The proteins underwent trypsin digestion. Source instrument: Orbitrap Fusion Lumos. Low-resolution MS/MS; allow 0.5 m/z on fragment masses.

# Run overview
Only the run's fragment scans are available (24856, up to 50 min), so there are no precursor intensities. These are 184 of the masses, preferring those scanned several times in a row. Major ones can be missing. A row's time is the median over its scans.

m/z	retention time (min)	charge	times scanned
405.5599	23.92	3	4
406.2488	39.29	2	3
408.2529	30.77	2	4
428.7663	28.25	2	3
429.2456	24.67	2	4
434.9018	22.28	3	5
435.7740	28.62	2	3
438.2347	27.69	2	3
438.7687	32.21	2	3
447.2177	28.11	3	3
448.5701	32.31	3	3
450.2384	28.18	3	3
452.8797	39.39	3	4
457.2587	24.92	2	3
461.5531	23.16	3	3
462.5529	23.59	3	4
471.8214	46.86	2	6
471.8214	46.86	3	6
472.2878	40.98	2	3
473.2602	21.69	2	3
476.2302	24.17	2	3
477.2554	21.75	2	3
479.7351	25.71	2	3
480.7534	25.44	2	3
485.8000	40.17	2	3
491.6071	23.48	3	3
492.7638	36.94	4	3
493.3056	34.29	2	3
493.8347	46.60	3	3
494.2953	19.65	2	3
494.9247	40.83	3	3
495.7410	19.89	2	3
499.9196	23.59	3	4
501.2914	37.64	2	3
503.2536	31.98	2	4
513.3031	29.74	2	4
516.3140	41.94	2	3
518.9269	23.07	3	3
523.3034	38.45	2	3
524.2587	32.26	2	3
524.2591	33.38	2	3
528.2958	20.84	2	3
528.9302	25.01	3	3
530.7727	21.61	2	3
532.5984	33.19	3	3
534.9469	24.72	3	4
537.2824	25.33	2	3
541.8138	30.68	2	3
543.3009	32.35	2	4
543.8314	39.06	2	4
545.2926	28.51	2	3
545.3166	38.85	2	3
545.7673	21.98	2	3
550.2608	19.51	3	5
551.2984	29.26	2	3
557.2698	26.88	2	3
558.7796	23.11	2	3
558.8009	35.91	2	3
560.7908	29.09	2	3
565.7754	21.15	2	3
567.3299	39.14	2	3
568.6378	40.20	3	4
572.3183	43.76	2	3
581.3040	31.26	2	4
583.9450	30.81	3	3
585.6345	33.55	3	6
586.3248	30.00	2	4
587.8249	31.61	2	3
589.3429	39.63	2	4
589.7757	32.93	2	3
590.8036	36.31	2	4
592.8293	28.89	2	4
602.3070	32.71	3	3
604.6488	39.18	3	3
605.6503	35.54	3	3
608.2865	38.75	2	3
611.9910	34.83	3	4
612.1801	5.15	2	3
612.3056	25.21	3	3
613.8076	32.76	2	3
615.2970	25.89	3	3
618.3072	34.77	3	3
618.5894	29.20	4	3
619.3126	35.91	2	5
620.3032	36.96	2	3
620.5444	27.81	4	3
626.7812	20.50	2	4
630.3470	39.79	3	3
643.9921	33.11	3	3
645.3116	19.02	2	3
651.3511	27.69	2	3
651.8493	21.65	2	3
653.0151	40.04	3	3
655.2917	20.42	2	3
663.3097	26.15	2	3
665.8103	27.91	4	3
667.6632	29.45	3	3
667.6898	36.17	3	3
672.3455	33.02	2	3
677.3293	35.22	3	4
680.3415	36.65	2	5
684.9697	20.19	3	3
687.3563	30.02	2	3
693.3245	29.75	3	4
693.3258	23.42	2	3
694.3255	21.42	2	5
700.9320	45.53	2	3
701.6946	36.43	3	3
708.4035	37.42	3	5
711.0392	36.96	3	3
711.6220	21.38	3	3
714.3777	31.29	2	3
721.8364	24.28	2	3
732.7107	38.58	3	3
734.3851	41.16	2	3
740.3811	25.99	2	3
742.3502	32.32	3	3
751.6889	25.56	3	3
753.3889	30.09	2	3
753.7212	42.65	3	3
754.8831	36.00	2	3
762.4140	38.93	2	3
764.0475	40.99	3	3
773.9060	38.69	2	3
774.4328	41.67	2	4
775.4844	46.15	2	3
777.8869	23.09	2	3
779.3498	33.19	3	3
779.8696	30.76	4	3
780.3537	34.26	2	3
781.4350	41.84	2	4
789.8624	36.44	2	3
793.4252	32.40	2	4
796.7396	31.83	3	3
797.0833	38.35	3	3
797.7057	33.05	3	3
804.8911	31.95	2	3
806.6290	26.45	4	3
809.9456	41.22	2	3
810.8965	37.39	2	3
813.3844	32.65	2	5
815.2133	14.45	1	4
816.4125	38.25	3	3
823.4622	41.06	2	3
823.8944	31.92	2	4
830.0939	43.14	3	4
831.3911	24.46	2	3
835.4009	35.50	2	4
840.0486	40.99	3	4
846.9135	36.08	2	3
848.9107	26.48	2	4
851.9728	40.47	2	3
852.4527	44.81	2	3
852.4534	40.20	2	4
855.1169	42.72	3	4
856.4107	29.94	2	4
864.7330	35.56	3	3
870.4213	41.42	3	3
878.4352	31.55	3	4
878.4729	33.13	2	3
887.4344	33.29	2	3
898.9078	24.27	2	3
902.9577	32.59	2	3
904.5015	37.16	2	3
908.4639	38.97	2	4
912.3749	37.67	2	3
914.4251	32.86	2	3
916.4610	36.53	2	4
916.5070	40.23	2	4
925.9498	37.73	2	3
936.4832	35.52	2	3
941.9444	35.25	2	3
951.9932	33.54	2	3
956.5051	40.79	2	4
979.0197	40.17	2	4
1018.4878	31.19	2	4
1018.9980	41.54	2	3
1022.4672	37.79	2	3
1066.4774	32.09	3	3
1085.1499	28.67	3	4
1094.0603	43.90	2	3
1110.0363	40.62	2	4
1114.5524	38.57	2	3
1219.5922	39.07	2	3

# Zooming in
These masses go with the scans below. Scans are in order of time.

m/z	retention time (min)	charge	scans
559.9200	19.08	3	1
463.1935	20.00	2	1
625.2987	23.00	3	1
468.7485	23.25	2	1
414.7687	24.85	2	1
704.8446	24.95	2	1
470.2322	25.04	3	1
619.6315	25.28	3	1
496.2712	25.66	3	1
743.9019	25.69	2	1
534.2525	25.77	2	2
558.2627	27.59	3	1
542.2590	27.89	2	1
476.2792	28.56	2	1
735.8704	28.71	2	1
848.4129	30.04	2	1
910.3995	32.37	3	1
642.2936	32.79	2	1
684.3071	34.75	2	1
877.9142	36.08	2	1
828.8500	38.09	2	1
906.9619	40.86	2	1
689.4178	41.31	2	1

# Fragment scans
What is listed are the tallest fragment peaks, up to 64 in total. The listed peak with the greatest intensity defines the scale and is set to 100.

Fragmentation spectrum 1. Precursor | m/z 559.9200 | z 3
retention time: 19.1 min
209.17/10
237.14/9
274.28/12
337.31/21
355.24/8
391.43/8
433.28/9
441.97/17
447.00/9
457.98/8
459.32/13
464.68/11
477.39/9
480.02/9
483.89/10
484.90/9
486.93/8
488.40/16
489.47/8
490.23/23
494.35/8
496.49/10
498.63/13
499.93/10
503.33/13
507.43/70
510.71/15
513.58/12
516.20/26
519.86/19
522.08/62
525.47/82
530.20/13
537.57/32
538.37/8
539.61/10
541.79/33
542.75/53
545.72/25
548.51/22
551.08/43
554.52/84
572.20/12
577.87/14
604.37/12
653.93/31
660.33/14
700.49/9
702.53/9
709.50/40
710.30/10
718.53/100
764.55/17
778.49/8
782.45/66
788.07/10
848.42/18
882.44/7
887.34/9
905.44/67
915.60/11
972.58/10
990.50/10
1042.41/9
Candidate sequences: {"NKEYTHGEDNSEVR": "99%"}
Annotated peaks: {"y2": 274.28, "y4": 490.23, "y5": 604.37, "y7": 848.42, "y8": 905.44, "y9": 1042.41, "y10 2+": 572.20, "y11 2+": 653.93, "y12 2+": 718.53, "y13 2+": 782.45, "b9 2+": 537.57, "b3-NH3": 355.24, "y9 2+ or y13 3+": 522.08}

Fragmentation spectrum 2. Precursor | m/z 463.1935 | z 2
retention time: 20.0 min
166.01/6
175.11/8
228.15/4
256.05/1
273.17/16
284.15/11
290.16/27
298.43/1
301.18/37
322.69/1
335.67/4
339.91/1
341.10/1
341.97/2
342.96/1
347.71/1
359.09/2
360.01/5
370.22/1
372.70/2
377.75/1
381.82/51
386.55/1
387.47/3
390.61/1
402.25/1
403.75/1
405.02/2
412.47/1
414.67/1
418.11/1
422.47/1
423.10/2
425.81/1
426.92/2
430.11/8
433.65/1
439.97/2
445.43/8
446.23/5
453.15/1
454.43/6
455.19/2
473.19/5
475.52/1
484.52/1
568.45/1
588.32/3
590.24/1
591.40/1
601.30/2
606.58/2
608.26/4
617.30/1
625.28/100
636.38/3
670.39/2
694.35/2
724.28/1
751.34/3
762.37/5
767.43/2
Candidate sequences: {"YHYGDDR": "70%"}
Annotated peaks: {"y1": 175.11, "y2": 290.16, "y5": 625.28, "y6": 762.37, "y6 2+": 381.82, "b2": 301.18, "b5": 636.38, "b6": 751.34, "b2-NH3": 284.15, "a2 or y2-NH3": 273.17}

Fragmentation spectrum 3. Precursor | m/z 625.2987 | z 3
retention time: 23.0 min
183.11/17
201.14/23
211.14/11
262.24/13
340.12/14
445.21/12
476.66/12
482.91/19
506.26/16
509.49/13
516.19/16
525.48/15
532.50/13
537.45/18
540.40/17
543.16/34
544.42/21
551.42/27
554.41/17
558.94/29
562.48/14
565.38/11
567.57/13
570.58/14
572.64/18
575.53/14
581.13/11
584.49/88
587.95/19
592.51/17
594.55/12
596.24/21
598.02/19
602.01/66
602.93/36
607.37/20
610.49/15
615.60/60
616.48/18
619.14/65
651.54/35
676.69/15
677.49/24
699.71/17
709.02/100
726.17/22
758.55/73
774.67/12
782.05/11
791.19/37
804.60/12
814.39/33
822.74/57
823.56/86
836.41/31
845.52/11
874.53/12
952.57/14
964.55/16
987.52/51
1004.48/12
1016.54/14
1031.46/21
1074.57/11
Candidate sequences: {"EVEVDVTHKGDEM[+15.9949]NVR picked at isotope +1": "99%"}
Annotated peaks: {"y7": 836.41, "y8": 964.55, "y8 2+": 482.91, "y9 2+": 551.42, "y10 2+": 602.01, "y11 2+": 651.54, "y12 2+": 709.02, "y13 2+": 758.55, "y13 3+": 506.26, "y14 2+": 822.74, "b2-H2O": 211.14, "b3-H2O": 340.12, "a2": 201.14, "parent-H2O 3+": 619.14}

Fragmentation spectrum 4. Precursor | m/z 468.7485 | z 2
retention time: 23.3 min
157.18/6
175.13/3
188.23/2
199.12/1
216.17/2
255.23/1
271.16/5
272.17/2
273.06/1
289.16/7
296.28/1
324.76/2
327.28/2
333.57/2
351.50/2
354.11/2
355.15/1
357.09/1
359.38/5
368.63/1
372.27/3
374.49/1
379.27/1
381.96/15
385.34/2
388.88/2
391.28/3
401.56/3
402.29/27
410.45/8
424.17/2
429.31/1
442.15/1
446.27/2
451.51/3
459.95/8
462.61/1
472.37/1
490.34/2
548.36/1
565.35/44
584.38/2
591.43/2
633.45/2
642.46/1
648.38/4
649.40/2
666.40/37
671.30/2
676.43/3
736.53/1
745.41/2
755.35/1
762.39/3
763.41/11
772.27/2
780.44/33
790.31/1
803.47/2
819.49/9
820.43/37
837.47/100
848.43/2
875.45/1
Candidate sequences: {"VGNTYINR": "99%"}
Annotated peaks: {"y1": 175.13, "y2": 289.16, "y3": 402.29, "y4": 565.35, "y5": 666.40, "y6": 780.44, "y7": 837.47, "b4": 372.27, "y3-NH3": 385.34, "y6-NH3": 763.41, "y6-H2O 2+": 381.96, "y7-H2O": 819.49, "y7-NH3": 820.43, "y7-H2O 2+": 410.45, "parent-H2O 2+": 459.95}

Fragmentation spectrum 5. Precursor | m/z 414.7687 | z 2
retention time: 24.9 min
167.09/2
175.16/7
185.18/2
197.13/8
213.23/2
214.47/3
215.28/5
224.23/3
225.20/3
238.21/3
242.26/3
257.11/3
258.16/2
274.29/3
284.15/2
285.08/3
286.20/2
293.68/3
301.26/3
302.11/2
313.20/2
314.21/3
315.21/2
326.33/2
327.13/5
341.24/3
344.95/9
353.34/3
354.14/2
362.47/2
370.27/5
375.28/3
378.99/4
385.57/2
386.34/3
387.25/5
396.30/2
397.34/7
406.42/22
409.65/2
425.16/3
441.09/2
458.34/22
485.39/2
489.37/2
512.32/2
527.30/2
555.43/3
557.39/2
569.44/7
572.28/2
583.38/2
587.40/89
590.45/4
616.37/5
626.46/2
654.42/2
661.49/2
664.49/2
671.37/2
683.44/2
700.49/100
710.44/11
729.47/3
Candidate sequences: {"KLEALVR": "99%"}
Annotated peaks: {"y1": 175.16, "y2": 274.29, "y3": 387.25, "y4": 458.34, "y5": 587.40, "y6": 700.49, "b2": 242.26, "b5": 555.43, "b6": 654.42, "y3-NH3": 370.27, "y5-H2O": 569.44, "y6-NH3": 683.44, "b2-H2O": 224.23, "b2-NH3": 225.20, "b3-H2O": 353.34}

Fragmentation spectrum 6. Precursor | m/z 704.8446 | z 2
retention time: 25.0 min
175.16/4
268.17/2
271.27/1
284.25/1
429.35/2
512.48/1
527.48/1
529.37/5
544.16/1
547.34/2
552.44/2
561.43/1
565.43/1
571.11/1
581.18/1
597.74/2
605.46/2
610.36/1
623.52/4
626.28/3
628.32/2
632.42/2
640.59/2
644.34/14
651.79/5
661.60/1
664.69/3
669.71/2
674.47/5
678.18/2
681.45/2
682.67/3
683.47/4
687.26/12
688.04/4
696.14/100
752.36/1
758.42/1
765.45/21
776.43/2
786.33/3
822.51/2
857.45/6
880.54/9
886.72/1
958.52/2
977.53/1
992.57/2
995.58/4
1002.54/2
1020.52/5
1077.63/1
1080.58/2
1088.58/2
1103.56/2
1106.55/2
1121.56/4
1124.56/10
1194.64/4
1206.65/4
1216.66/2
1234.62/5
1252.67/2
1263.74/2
Candidate sequences: {"QREDDAAAYTLR": "99%"}
Annotated peaks: {"y1": 175.16, "y4": 552.44, "y5": 623.52, "y7": 765.45, "y8": 880.54, "y9": 995.58, "y10": 1124.56, "b4": 529.37, "b5": 644.34, "b7": 786.33, "b8": 857.45, "b9": 1020.52, "b10": 1121.56, "b11": 1234.62, "y10-H2O": 1106.55, "y11-NH3": 1263.74, "b5-H2O": 626.28, "b10-H2O": 1103.56, "a11": 1206.65, "parent-H2O 2+": 696.14}

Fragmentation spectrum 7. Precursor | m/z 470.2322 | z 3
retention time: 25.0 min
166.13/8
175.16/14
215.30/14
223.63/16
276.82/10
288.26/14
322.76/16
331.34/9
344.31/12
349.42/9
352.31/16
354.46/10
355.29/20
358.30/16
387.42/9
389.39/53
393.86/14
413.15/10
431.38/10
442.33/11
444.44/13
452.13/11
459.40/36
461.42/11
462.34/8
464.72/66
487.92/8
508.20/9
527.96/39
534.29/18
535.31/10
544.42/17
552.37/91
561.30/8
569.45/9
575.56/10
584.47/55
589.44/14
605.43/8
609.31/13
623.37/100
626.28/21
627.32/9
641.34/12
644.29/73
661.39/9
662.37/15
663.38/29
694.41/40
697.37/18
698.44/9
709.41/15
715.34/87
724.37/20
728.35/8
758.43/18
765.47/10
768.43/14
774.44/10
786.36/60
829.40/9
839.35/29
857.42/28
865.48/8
Same neutral mass as scan 6, in a different charge state and at about the same time. Recurring here: scan 6's b5, b7, b8, y1, y4, y5 and y7.
Candidate sequences: {"QREDDAAAYTLR": "99%"}
Annotated peaks: {"y1": 175.16, "y2": 288.26, "y3": 389.39, "y4": 552.37, "y4 2+": 276.82, "y5": 623.37, "y6": 694.41, "y7": 765.47, "b5": 644.29, "b5 2+": 322.76, "b6": 715.34, "b6 2+": 358.30, "b7": 786.36, "b7 2+": 393.86, "b8": 857.42, "b10 2+": 561.30, "y4-H2O": 534.29, "y5-H2O": 605.43, "b5-H2O": 626.28, "b6-H2O": 697.37, "b8-H2O": 839.35, "b5-H2O isotope": 627.32, "b6-H2O isotope": 698.44}

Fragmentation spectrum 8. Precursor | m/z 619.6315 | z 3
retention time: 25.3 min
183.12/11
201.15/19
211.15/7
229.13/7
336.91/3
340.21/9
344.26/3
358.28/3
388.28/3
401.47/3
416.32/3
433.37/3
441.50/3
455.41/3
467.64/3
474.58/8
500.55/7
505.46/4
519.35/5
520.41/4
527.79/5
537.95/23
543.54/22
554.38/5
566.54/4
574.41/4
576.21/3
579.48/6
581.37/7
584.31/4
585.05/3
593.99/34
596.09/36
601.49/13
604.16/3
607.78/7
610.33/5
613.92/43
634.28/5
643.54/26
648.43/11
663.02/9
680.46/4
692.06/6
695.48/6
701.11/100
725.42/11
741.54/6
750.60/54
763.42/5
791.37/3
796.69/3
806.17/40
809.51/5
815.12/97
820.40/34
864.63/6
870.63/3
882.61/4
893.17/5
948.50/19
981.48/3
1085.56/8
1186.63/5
Candidate sequences: {"EVEVDVTHKGDEMNVR": "99%"}
Annotated peaks: {"y3": 388.28, "y5": 648.43, "y6": 763.42, "y7": 820.40, "y8": 948.50, "y9": 1085.56, "y9 2+": 543.54, "y10": 1186.63, "y10 2+": 593.99, "y11 2+": 643.54, "y12 2+": 701.11, "y13 2+": 750.60, "y14 2+": 815.12, "y15 2+": 864.63, "b2": 229.13, "b3": 358.28, "b8 2+": 455.41, "y14-H2O 2+": 806.17, "b2-H2O": 211.15, "b3-H2O": 340.21, "a2": 201.15, "y14-H2O 3+ or y14-NH3 3+": 537.95, "parent-H2O 3+": 613.92}

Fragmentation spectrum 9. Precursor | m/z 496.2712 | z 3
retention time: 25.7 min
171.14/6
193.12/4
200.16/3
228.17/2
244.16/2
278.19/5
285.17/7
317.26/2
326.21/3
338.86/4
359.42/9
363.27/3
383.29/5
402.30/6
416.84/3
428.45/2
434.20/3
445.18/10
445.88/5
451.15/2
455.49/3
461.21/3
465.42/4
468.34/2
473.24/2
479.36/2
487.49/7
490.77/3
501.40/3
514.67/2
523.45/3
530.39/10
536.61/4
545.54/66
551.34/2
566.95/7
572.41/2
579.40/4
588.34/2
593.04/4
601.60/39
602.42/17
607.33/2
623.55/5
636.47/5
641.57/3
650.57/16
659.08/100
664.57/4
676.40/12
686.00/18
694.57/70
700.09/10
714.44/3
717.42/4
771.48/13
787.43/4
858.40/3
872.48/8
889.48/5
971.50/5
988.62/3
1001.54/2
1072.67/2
Candidate sequences: {"VANLTVGDETGRVR": "99%"}
Annotated peaks: {"y5": 588.34, "y6": 717.42, "y6 2+": 359.42, "y7 2+": 416.84, "y8": 889.48, "y8 2+": 445.18, "y9": 988.62, "y10 2+": 545.54, "y11 2+": 601.60, "y12 2+": 659.08, "y13 2+": 694.57, "b2": 171.14, "b3": 285.17, "b12 2+": 607.33}

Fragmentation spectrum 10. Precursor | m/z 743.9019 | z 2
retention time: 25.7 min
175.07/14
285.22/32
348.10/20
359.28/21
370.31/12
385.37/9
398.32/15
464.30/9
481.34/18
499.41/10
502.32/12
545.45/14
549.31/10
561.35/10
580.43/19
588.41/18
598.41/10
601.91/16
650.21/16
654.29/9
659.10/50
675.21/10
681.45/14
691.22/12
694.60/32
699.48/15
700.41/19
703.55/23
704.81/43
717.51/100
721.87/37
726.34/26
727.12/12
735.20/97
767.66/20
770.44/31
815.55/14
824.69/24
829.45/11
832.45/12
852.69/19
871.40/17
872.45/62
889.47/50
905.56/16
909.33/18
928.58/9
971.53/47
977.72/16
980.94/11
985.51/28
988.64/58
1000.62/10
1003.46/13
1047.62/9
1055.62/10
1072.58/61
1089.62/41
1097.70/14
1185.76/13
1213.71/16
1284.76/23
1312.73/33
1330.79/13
Same neutral mass as scan 9, in a different charge state and at about the same time. The peaks in common include scan 9's y5, y6, y8, y9, y10 2+, y11 2+, y12 2+ and y13 2+.
Candidate sequences: {"VANLTVGDETGRVR": "99%"}
Annotated peaks: {"y1": 175.07, "y5": 588.41, "y6": 717.51, "y7": 832.45, "y8": 889.47, "y9": 988.64, "y10": 1089.62, "y10 2+": 545.45, "y11 2+": 601.91, "y12 2+": 659.10, "y13 2+": 694.60, "b3": 285.22, "b4": 398.32, "b5": 499.41, "b6": 598.41, "b8": 770.44, "b10": 1000.62, "b12": 1213.71, "b13": 1312.73, "y6-H2O": 699.48, "y6-NH3": 700.41, "y8-NH3": 872.45, "y9-NH3": 971.53, "y10-NH3": 1072.58, "b5-H2O": 481.34, "b6-H2O": 580.43, "a4": 370.31, "a13": 1284.76, "parent-H2O 2+": 735.20}

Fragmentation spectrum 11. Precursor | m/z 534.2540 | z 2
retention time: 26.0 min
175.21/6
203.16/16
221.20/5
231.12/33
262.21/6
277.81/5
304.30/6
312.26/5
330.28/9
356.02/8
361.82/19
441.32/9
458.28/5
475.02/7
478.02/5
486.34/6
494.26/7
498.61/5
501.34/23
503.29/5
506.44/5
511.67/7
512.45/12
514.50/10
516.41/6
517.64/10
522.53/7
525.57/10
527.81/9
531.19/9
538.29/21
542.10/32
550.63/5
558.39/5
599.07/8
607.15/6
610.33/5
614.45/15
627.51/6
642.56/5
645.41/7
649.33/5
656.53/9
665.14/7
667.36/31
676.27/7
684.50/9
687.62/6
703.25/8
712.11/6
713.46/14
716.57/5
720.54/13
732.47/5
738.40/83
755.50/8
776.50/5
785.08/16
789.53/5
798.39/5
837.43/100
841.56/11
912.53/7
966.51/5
Candidate sequences: {"TEVAEFESR": "99%"}
Annotated peaks: {"y1": 175.21, "y2": 262.21, "y4": 538.29, "y5": 667.36, "y6": 738.40, "y7": 837.43, "y8": 966.51, "b2": 231.12, "b3": 330.28, "b3-H2O": 312.26, "a2": 203.16, "parent-H2O 2+": 525.57}

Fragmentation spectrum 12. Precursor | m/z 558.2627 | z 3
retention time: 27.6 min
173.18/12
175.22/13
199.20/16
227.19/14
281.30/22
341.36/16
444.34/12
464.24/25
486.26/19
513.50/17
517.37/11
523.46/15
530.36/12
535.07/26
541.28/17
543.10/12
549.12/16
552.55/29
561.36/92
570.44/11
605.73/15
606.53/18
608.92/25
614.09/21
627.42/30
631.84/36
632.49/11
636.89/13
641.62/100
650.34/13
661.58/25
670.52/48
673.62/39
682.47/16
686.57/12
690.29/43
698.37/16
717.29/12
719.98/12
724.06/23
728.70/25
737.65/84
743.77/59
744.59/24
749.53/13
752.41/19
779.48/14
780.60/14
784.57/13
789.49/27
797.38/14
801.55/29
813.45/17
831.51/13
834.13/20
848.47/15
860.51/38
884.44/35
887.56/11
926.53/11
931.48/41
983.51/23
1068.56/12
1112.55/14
Candidate sequences: {"ADFEAAHAAVEPSAMR": "99%"}
Annotated peaks: {"y1": 175.22, "y4": 464.24, "y5": 561.36, "y5 2+": 281.30, "y6": 690.29, "y7": 789.49, "y8": 860.51, "y9": 931.48, "y10": 1068.56, "y11 2+": 570.44, "y13 2+": 670.52, "y14 2+": 743.77, "y15 2+": 801.55, "b8": 813.45, "b9": 884.44, "b10": 983.51, "b11": 1112.55, "y12 2+ or b12 2+": 605.73, "parent-H2O 3+": 552.55}

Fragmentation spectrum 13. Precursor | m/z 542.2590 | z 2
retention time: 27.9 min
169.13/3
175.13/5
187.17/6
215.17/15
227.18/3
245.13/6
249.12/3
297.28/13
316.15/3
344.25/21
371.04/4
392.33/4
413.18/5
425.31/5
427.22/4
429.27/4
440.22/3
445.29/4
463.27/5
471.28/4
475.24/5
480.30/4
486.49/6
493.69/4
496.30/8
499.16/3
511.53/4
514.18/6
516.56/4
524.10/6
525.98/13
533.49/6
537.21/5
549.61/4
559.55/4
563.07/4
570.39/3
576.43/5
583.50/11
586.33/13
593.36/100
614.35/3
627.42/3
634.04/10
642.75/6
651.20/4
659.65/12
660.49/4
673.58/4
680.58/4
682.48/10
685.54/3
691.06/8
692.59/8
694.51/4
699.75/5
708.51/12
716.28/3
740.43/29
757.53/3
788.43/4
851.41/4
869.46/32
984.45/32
Candidate sequences: {"VDEFPAYSR": "99%"}
Annotated peaks: {"y1": 175.13, "y3": 425.31, "y4": 496.30, "y5": 593.36, "y5 2+": 297.28, "y6": 740.43, "y7": 869.46, "y8": 984.45, "b2": 215.17, "b3": 344.25, "y2-NH3": 245.13, "y7-H2O": 851.41, "b5-H2O": 570.39, "a2": 187.17, "a3": 316.15, "a4": 463.27}

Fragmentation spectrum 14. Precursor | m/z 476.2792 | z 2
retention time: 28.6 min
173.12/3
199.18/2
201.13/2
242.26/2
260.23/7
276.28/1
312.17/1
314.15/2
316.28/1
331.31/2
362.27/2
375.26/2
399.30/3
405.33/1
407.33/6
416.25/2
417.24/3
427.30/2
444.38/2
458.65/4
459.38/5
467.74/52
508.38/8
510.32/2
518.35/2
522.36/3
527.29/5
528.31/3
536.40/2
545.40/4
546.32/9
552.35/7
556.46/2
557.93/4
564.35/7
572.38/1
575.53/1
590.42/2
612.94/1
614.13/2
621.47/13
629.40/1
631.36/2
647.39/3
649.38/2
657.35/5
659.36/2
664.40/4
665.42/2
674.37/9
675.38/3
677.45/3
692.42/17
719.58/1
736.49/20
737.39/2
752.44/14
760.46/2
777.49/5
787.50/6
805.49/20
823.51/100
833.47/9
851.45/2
Candidate sequences: {"KSDLTFLK": "99%"}
Annotated peaks: {"y2": 260.23, "y3": 407.33, "y4": 508.38, "y5": 621.47, "y6": 736.49, "y7": 823.51, "b3": 331.31, "b4": 444.38, "b5": 545.40, "b6": 692.42, "b7": 805.49, "b4-NH3": 427.30, "b5-H2O": 527.29, "b6-H2O": 674.37, "b7-H2O": 787.50, "a6": 664.40, "a7": 777.49, "parent-H2O 2+": 467.74, "y6 isotope": 737.39}

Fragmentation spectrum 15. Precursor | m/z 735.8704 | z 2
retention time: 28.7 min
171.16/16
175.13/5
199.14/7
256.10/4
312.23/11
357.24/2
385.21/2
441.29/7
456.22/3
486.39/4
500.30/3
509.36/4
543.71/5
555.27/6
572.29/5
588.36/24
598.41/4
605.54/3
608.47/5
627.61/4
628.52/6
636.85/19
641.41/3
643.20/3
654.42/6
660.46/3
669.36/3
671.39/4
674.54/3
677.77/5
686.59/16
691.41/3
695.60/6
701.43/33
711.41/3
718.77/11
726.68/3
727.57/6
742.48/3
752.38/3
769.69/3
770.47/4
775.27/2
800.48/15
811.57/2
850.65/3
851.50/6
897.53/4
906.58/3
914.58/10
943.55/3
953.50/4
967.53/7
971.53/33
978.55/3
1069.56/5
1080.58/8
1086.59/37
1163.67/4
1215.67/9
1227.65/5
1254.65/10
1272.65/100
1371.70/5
Candidate sequences: unassigned

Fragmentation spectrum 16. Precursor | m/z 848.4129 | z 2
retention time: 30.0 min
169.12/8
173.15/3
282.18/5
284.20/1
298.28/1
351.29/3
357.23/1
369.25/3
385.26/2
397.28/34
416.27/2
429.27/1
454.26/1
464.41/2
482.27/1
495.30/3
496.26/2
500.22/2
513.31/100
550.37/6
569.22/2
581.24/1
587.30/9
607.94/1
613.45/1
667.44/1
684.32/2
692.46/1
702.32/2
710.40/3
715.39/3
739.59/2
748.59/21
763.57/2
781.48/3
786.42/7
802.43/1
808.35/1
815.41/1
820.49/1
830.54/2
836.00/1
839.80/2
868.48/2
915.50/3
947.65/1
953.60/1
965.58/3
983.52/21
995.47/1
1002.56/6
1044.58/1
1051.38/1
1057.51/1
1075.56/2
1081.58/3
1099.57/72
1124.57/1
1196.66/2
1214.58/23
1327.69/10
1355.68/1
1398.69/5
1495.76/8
Candidate sequences: {"SIPALDPSEASDPPGSR": "99%"}
Annotated peaks: {"y4": 416.27, "y5": 513.31, "y7": 715.39, "y8": 786.42, "y9": 915.50, "y10": 1002.56, "y11": 1099.57, "y11 2+": 550.37, "y12": 1214.58, "y13": 1327.69, "y14": 1398.69, "y15": 1495.76, "y15 2+": 748.59, "b4": 369.25, "b8": 781.48, "y5-H2O": 495.30, "y11-H2O": 1081.58, "y12-H2O": 1196.66, "y15-H2O 2+": 739.59, "b4-H2O": 351.29, "a2": 173.15}

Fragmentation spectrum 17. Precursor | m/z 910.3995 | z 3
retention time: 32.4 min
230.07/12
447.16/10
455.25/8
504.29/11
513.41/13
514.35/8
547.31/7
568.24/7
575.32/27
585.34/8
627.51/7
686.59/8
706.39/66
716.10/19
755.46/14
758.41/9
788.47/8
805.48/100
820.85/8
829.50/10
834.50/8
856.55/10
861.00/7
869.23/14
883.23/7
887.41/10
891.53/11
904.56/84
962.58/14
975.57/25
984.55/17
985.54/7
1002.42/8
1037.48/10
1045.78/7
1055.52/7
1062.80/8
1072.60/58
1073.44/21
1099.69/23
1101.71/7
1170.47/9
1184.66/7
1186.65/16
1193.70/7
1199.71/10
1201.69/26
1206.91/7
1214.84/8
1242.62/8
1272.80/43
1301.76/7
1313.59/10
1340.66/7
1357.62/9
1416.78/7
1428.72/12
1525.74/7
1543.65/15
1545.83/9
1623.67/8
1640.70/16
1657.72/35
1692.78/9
Candidate sequences: {"DNAGNIADEHFQ[+0.9840]DDNPAVVMANSGAR": "95%"}
Annotated peaks: {"y5": 504.29, "y6": 575.32, "y7": 706.39, "y8": 805.48, "y9": 904.56, "y10": 975.57, "y11": 1072.60, "y12": 1186.65, "y13": 1301.76, "y14": 1416.78, "y15": 1545.83, "y16": 1692.78, "y20 3+": 716.10, "b2": 230.07, "b6": 585.34, "b11": 1184.66, "b12": 1313.59, "b13": 1428.72, "b14": 1543.65, "b15": 1657.72, "b15 2+": 829.50, "b22 2+": 1170.47, "b24 2+": 1242.62, "y8-NH3": 788.47, "y9-NH3": 887.41, "y11-NH3": 1055.52, "b5-NH3": 455.25, "b6-NH3": 568.24, "b14-H2O": 1525.74, "b15-NH3": 1640.70, "b10 or y19 2+": 1037.48, "y11 isotope": 1073.44}

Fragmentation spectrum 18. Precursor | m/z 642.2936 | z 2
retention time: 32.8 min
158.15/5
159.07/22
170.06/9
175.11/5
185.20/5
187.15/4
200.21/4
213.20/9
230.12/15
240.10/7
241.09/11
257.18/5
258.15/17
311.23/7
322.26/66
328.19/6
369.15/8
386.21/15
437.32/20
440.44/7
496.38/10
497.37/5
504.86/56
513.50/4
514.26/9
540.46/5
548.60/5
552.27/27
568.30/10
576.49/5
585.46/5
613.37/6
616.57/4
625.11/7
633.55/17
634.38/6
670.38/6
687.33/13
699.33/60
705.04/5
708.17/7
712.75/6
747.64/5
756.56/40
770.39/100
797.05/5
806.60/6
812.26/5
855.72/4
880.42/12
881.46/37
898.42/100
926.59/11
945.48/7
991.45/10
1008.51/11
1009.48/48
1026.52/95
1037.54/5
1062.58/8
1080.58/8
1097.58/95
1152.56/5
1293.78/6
Candidate sequences: {"WAQQAFDDFR": "99%"}
Annotated peaks: {"y1": 175.11, "y2": 322.26, "y3": 437.32, "y4": 552.27, "y5": 699.33, "y6": 770.39, "y7": 898.42, "y8": 1026.52, "y9": 1097.58, "b2": 258.15, "b3": 386.21, "b4": 514.26, "b5": 585.46, "y1-NH3": 158.15, "y7-H2O": 880.42, "y8-H2O": 1008.51, "y8-NH3": 1009.48, "y8-H2O 2+": 504.86, "y9-NH3": 1080.58, "b2-H2O": 240.10, "b2-NH3": 241.09, "b3-NH3": 369.15, "b4-H2O": 496.38, "b5-NH3": 568.30, "b8-NH3": 945.48, "a2": 230.12, "parent-H2O 2+": 633.55}

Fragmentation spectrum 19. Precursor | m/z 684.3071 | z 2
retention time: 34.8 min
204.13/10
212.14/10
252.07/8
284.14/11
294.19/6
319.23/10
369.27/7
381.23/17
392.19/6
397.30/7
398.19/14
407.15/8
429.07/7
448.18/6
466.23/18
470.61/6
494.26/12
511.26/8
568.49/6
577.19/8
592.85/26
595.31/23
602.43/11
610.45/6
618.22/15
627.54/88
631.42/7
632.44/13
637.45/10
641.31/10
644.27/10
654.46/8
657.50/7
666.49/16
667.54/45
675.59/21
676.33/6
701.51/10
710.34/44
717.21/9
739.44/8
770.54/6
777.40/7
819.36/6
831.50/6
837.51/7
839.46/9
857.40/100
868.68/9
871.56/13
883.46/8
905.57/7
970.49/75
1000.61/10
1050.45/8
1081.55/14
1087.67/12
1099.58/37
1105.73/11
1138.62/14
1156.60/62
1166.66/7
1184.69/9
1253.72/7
Candidate sequences: {"NPGELFDEFDGK": "99%"}
Annotated peaks: {"y2": 204.13, "y3": 319.23, "y4": 466.23, "y5": 595.31, "y6": 710.34, "y7": 857.40, "y8": 970.49, "y9": 1099.58, "y10": 1156.60, "y11": 1253.72, "y11 2+": 627.54, "b2": 212.14, "b4": 398.19, "b5": 511.26, "y4-H2O": 448.18, "y7-H2O": 839.46, "y9-H2O": 1081.55, "y10-H2O": 1138.62, "b3-NH3": 252.07, "b4-NH3": 381.23, "b5-NH3": 494.26, "b6-NH3": 641.31, "parent-H2O 2+": 675.59}

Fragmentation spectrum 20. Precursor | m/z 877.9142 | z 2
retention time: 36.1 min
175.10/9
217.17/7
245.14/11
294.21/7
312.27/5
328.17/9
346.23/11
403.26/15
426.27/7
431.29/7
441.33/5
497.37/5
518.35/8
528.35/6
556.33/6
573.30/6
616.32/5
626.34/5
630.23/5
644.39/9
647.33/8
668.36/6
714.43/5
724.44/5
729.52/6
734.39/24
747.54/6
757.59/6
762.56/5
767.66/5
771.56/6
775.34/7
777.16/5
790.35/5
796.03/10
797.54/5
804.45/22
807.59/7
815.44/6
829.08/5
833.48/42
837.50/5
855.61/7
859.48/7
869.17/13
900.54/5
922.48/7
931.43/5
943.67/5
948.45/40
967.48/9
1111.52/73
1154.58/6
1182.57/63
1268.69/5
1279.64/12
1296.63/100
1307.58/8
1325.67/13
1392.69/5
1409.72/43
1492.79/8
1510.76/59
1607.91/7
Candidate sequences: {"FPTLNAYDVSEDLDR": "99%"}
Annotated peaks: {"y1": 175.10, "y3": 403.26, "y4": 518.35, "y5": 647.33, "y6": 734.39, "y7": 833.48, "y8": 948.45, "y9": 1111.52, "y10": 1182.57, "y11": 1296.63, "y12": 1409.72, "y13": 1510.76, "y14": 1607.91, "y14 2+": 804.45, "b2": 245.14, "b3": 346.23, "b5": 573.30, "b6": 644.39, "b7": 807.59, "b8": 922.48, "y5-NH3": 630.23, "y7-H2O": 815.44, "y8-NH3": 931.43, "y11-NH3": 1279.64, "y12-NH3": 1392.69, "y13-H2O": 1492.79, "b3-H2O": 328.17, "b4-H2O": 441.33, "b5-NH3": 556.33, "b6-H2O": 626.34, "b7-NH3": 790.35, "a2": 217.17, "a4": 431.29, "a6": 616.32, "parent-H2O 2+": 869.17}

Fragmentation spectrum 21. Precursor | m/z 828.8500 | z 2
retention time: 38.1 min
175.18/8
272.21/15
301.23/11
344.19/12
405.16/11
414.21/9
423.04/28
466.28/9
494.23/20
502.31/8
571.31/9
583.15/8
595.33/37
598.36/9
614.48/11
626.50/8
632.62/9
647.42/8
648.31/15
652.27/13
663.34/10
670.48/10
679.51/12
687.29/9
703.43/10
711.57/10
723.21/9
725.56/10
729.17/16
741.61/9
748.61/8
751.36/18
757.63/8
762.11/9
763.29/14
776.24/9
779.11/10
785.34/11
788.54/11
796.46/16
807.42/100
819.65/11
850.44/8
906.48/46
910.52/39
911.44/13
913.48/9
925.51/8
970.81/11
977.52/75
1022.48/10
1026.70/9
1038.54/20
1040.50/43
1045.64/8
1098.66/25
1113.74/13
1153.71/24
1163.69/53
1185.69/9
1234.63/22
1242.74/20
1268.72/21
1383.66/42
Candidate sequences: {"C[+57.0215]DM[+15.9949]AWAVPDSFWR": "99%"}
Annotated peaks: {"y1": 175.18, "y4": 595.33, "y6": 807.42, "y7": 906.48, "y8": 977.52, "y9": 1163.69, "y10": 1234.63, "b3": 423.04, "b4": 494.23, "b6": 751.36, "b7": 850.44, "y2-NH3": 344.19, "b3-H2O": 405.16, "a5": 652.27}

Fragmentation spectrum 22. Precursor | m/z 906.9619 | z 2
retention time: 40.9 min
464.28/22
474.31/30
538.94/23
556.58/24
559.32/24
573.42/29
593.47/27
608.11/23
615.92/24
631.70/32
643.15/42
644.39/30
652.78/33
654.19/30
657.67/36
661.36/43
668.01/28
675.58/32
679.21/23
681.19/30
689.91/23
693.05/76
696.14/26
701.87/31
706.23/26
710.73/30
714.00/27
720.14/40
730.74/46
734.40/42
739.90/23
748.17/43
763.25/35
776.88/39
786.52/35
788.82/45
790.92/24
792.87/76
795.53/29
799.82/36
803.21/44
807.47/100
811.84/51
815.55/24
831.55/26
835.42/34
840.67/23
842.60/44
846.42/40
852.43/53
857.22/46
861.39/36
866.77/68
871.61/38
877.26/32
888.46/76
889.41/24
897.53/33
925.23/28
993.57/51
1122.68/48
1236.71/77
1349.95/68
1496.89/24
Candidate sequences: {"GGTTFLNEWYAVDLVK": "99%"}
Annotated peaks: {"y4": 474.31, "y5": 573.42, "y7": 807.47, "y8": 993.57, "y9": 1122.68, "y10": 1236.71, "y11": 1349.95, "y11 2+": 675.58, "y12": 1496.89, "b5": 464.28, "b6-H2O": 559.32}

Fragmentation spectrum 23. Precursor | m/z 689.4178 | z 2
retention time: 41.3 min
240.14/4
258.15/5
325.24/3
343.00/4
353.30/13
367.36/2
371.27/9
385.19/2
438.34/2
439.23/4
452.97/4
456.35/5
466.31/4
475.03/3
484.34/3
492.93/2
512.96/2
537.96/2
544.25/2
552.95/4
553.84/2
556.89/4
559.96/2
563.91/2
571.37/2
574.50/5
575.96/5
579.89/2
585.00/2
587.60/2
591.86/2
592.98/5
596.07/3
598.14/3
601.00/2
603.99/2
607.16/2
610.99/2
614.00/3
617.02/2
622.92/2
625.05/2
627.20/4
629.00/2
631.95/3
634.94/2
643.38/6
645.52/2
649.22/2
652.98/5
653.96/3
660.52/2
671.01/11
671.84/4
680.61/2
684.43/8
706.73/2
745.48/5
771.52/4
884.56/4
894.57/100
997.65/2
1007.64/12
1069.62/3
Candidate sequences: {"GVTIIPLPMPLAR": "99%"}
Annotated peaks: {"y6": 684.43, "y8": 894.57, "y9": 1007.64, "b3": 258.15, "b4": 371.27, "b5": 484.34, "y4-H2O": 438.34, "b3-H2O": 240.14, "b4-H2O": 353.30, "b5-H2O": 466.31}

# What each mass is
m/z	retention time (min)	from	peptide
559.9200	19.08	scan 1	NKEYTHGEDNSEVR
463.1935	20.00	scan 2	YHYGDDR (uncertain)
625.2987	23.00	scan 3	EVEVDVTHKGDEM[+15.9949]NVR picked at isotope +1
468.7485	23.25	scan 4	VGNTYINR
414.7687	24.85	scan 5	KLEALVR
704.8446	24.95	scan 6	QREDDAAAYTLR
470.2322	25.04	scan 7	QREDDAAAYTLR
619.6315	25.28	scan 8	EVEVDVTHKGDEMNVR
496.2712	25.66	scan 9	VANLTVGDETGRVR
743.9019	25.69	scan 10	VANLTVGDETGRVR
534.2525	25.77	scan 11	TEVAEFESR
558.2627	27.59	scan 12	ADFEAAHAAVEPSAMR
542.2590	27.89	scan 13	VDEFPAYSR
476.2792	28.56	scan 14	KSDLTFLK
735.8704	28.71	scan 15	not assigned
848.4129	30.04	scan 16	SIPALDPSEASDPPGSR
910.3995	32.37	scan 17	DNAGNIADEHFQ[+0.9840]DDNPAVVMANSGAR
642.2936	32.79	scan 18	WAQQAFDDFR
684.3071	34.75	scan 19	NPGELFDEFDGK
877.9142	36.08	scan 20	FPTLNAYDVSEDLDR
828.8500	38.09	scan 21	C[+57.0215]DM[+15.9949]AWAVPDSFWR
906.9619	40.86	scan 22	GGTTFLNEWYAVDLVK
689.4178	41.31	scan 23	GVTIIPLPMPLAR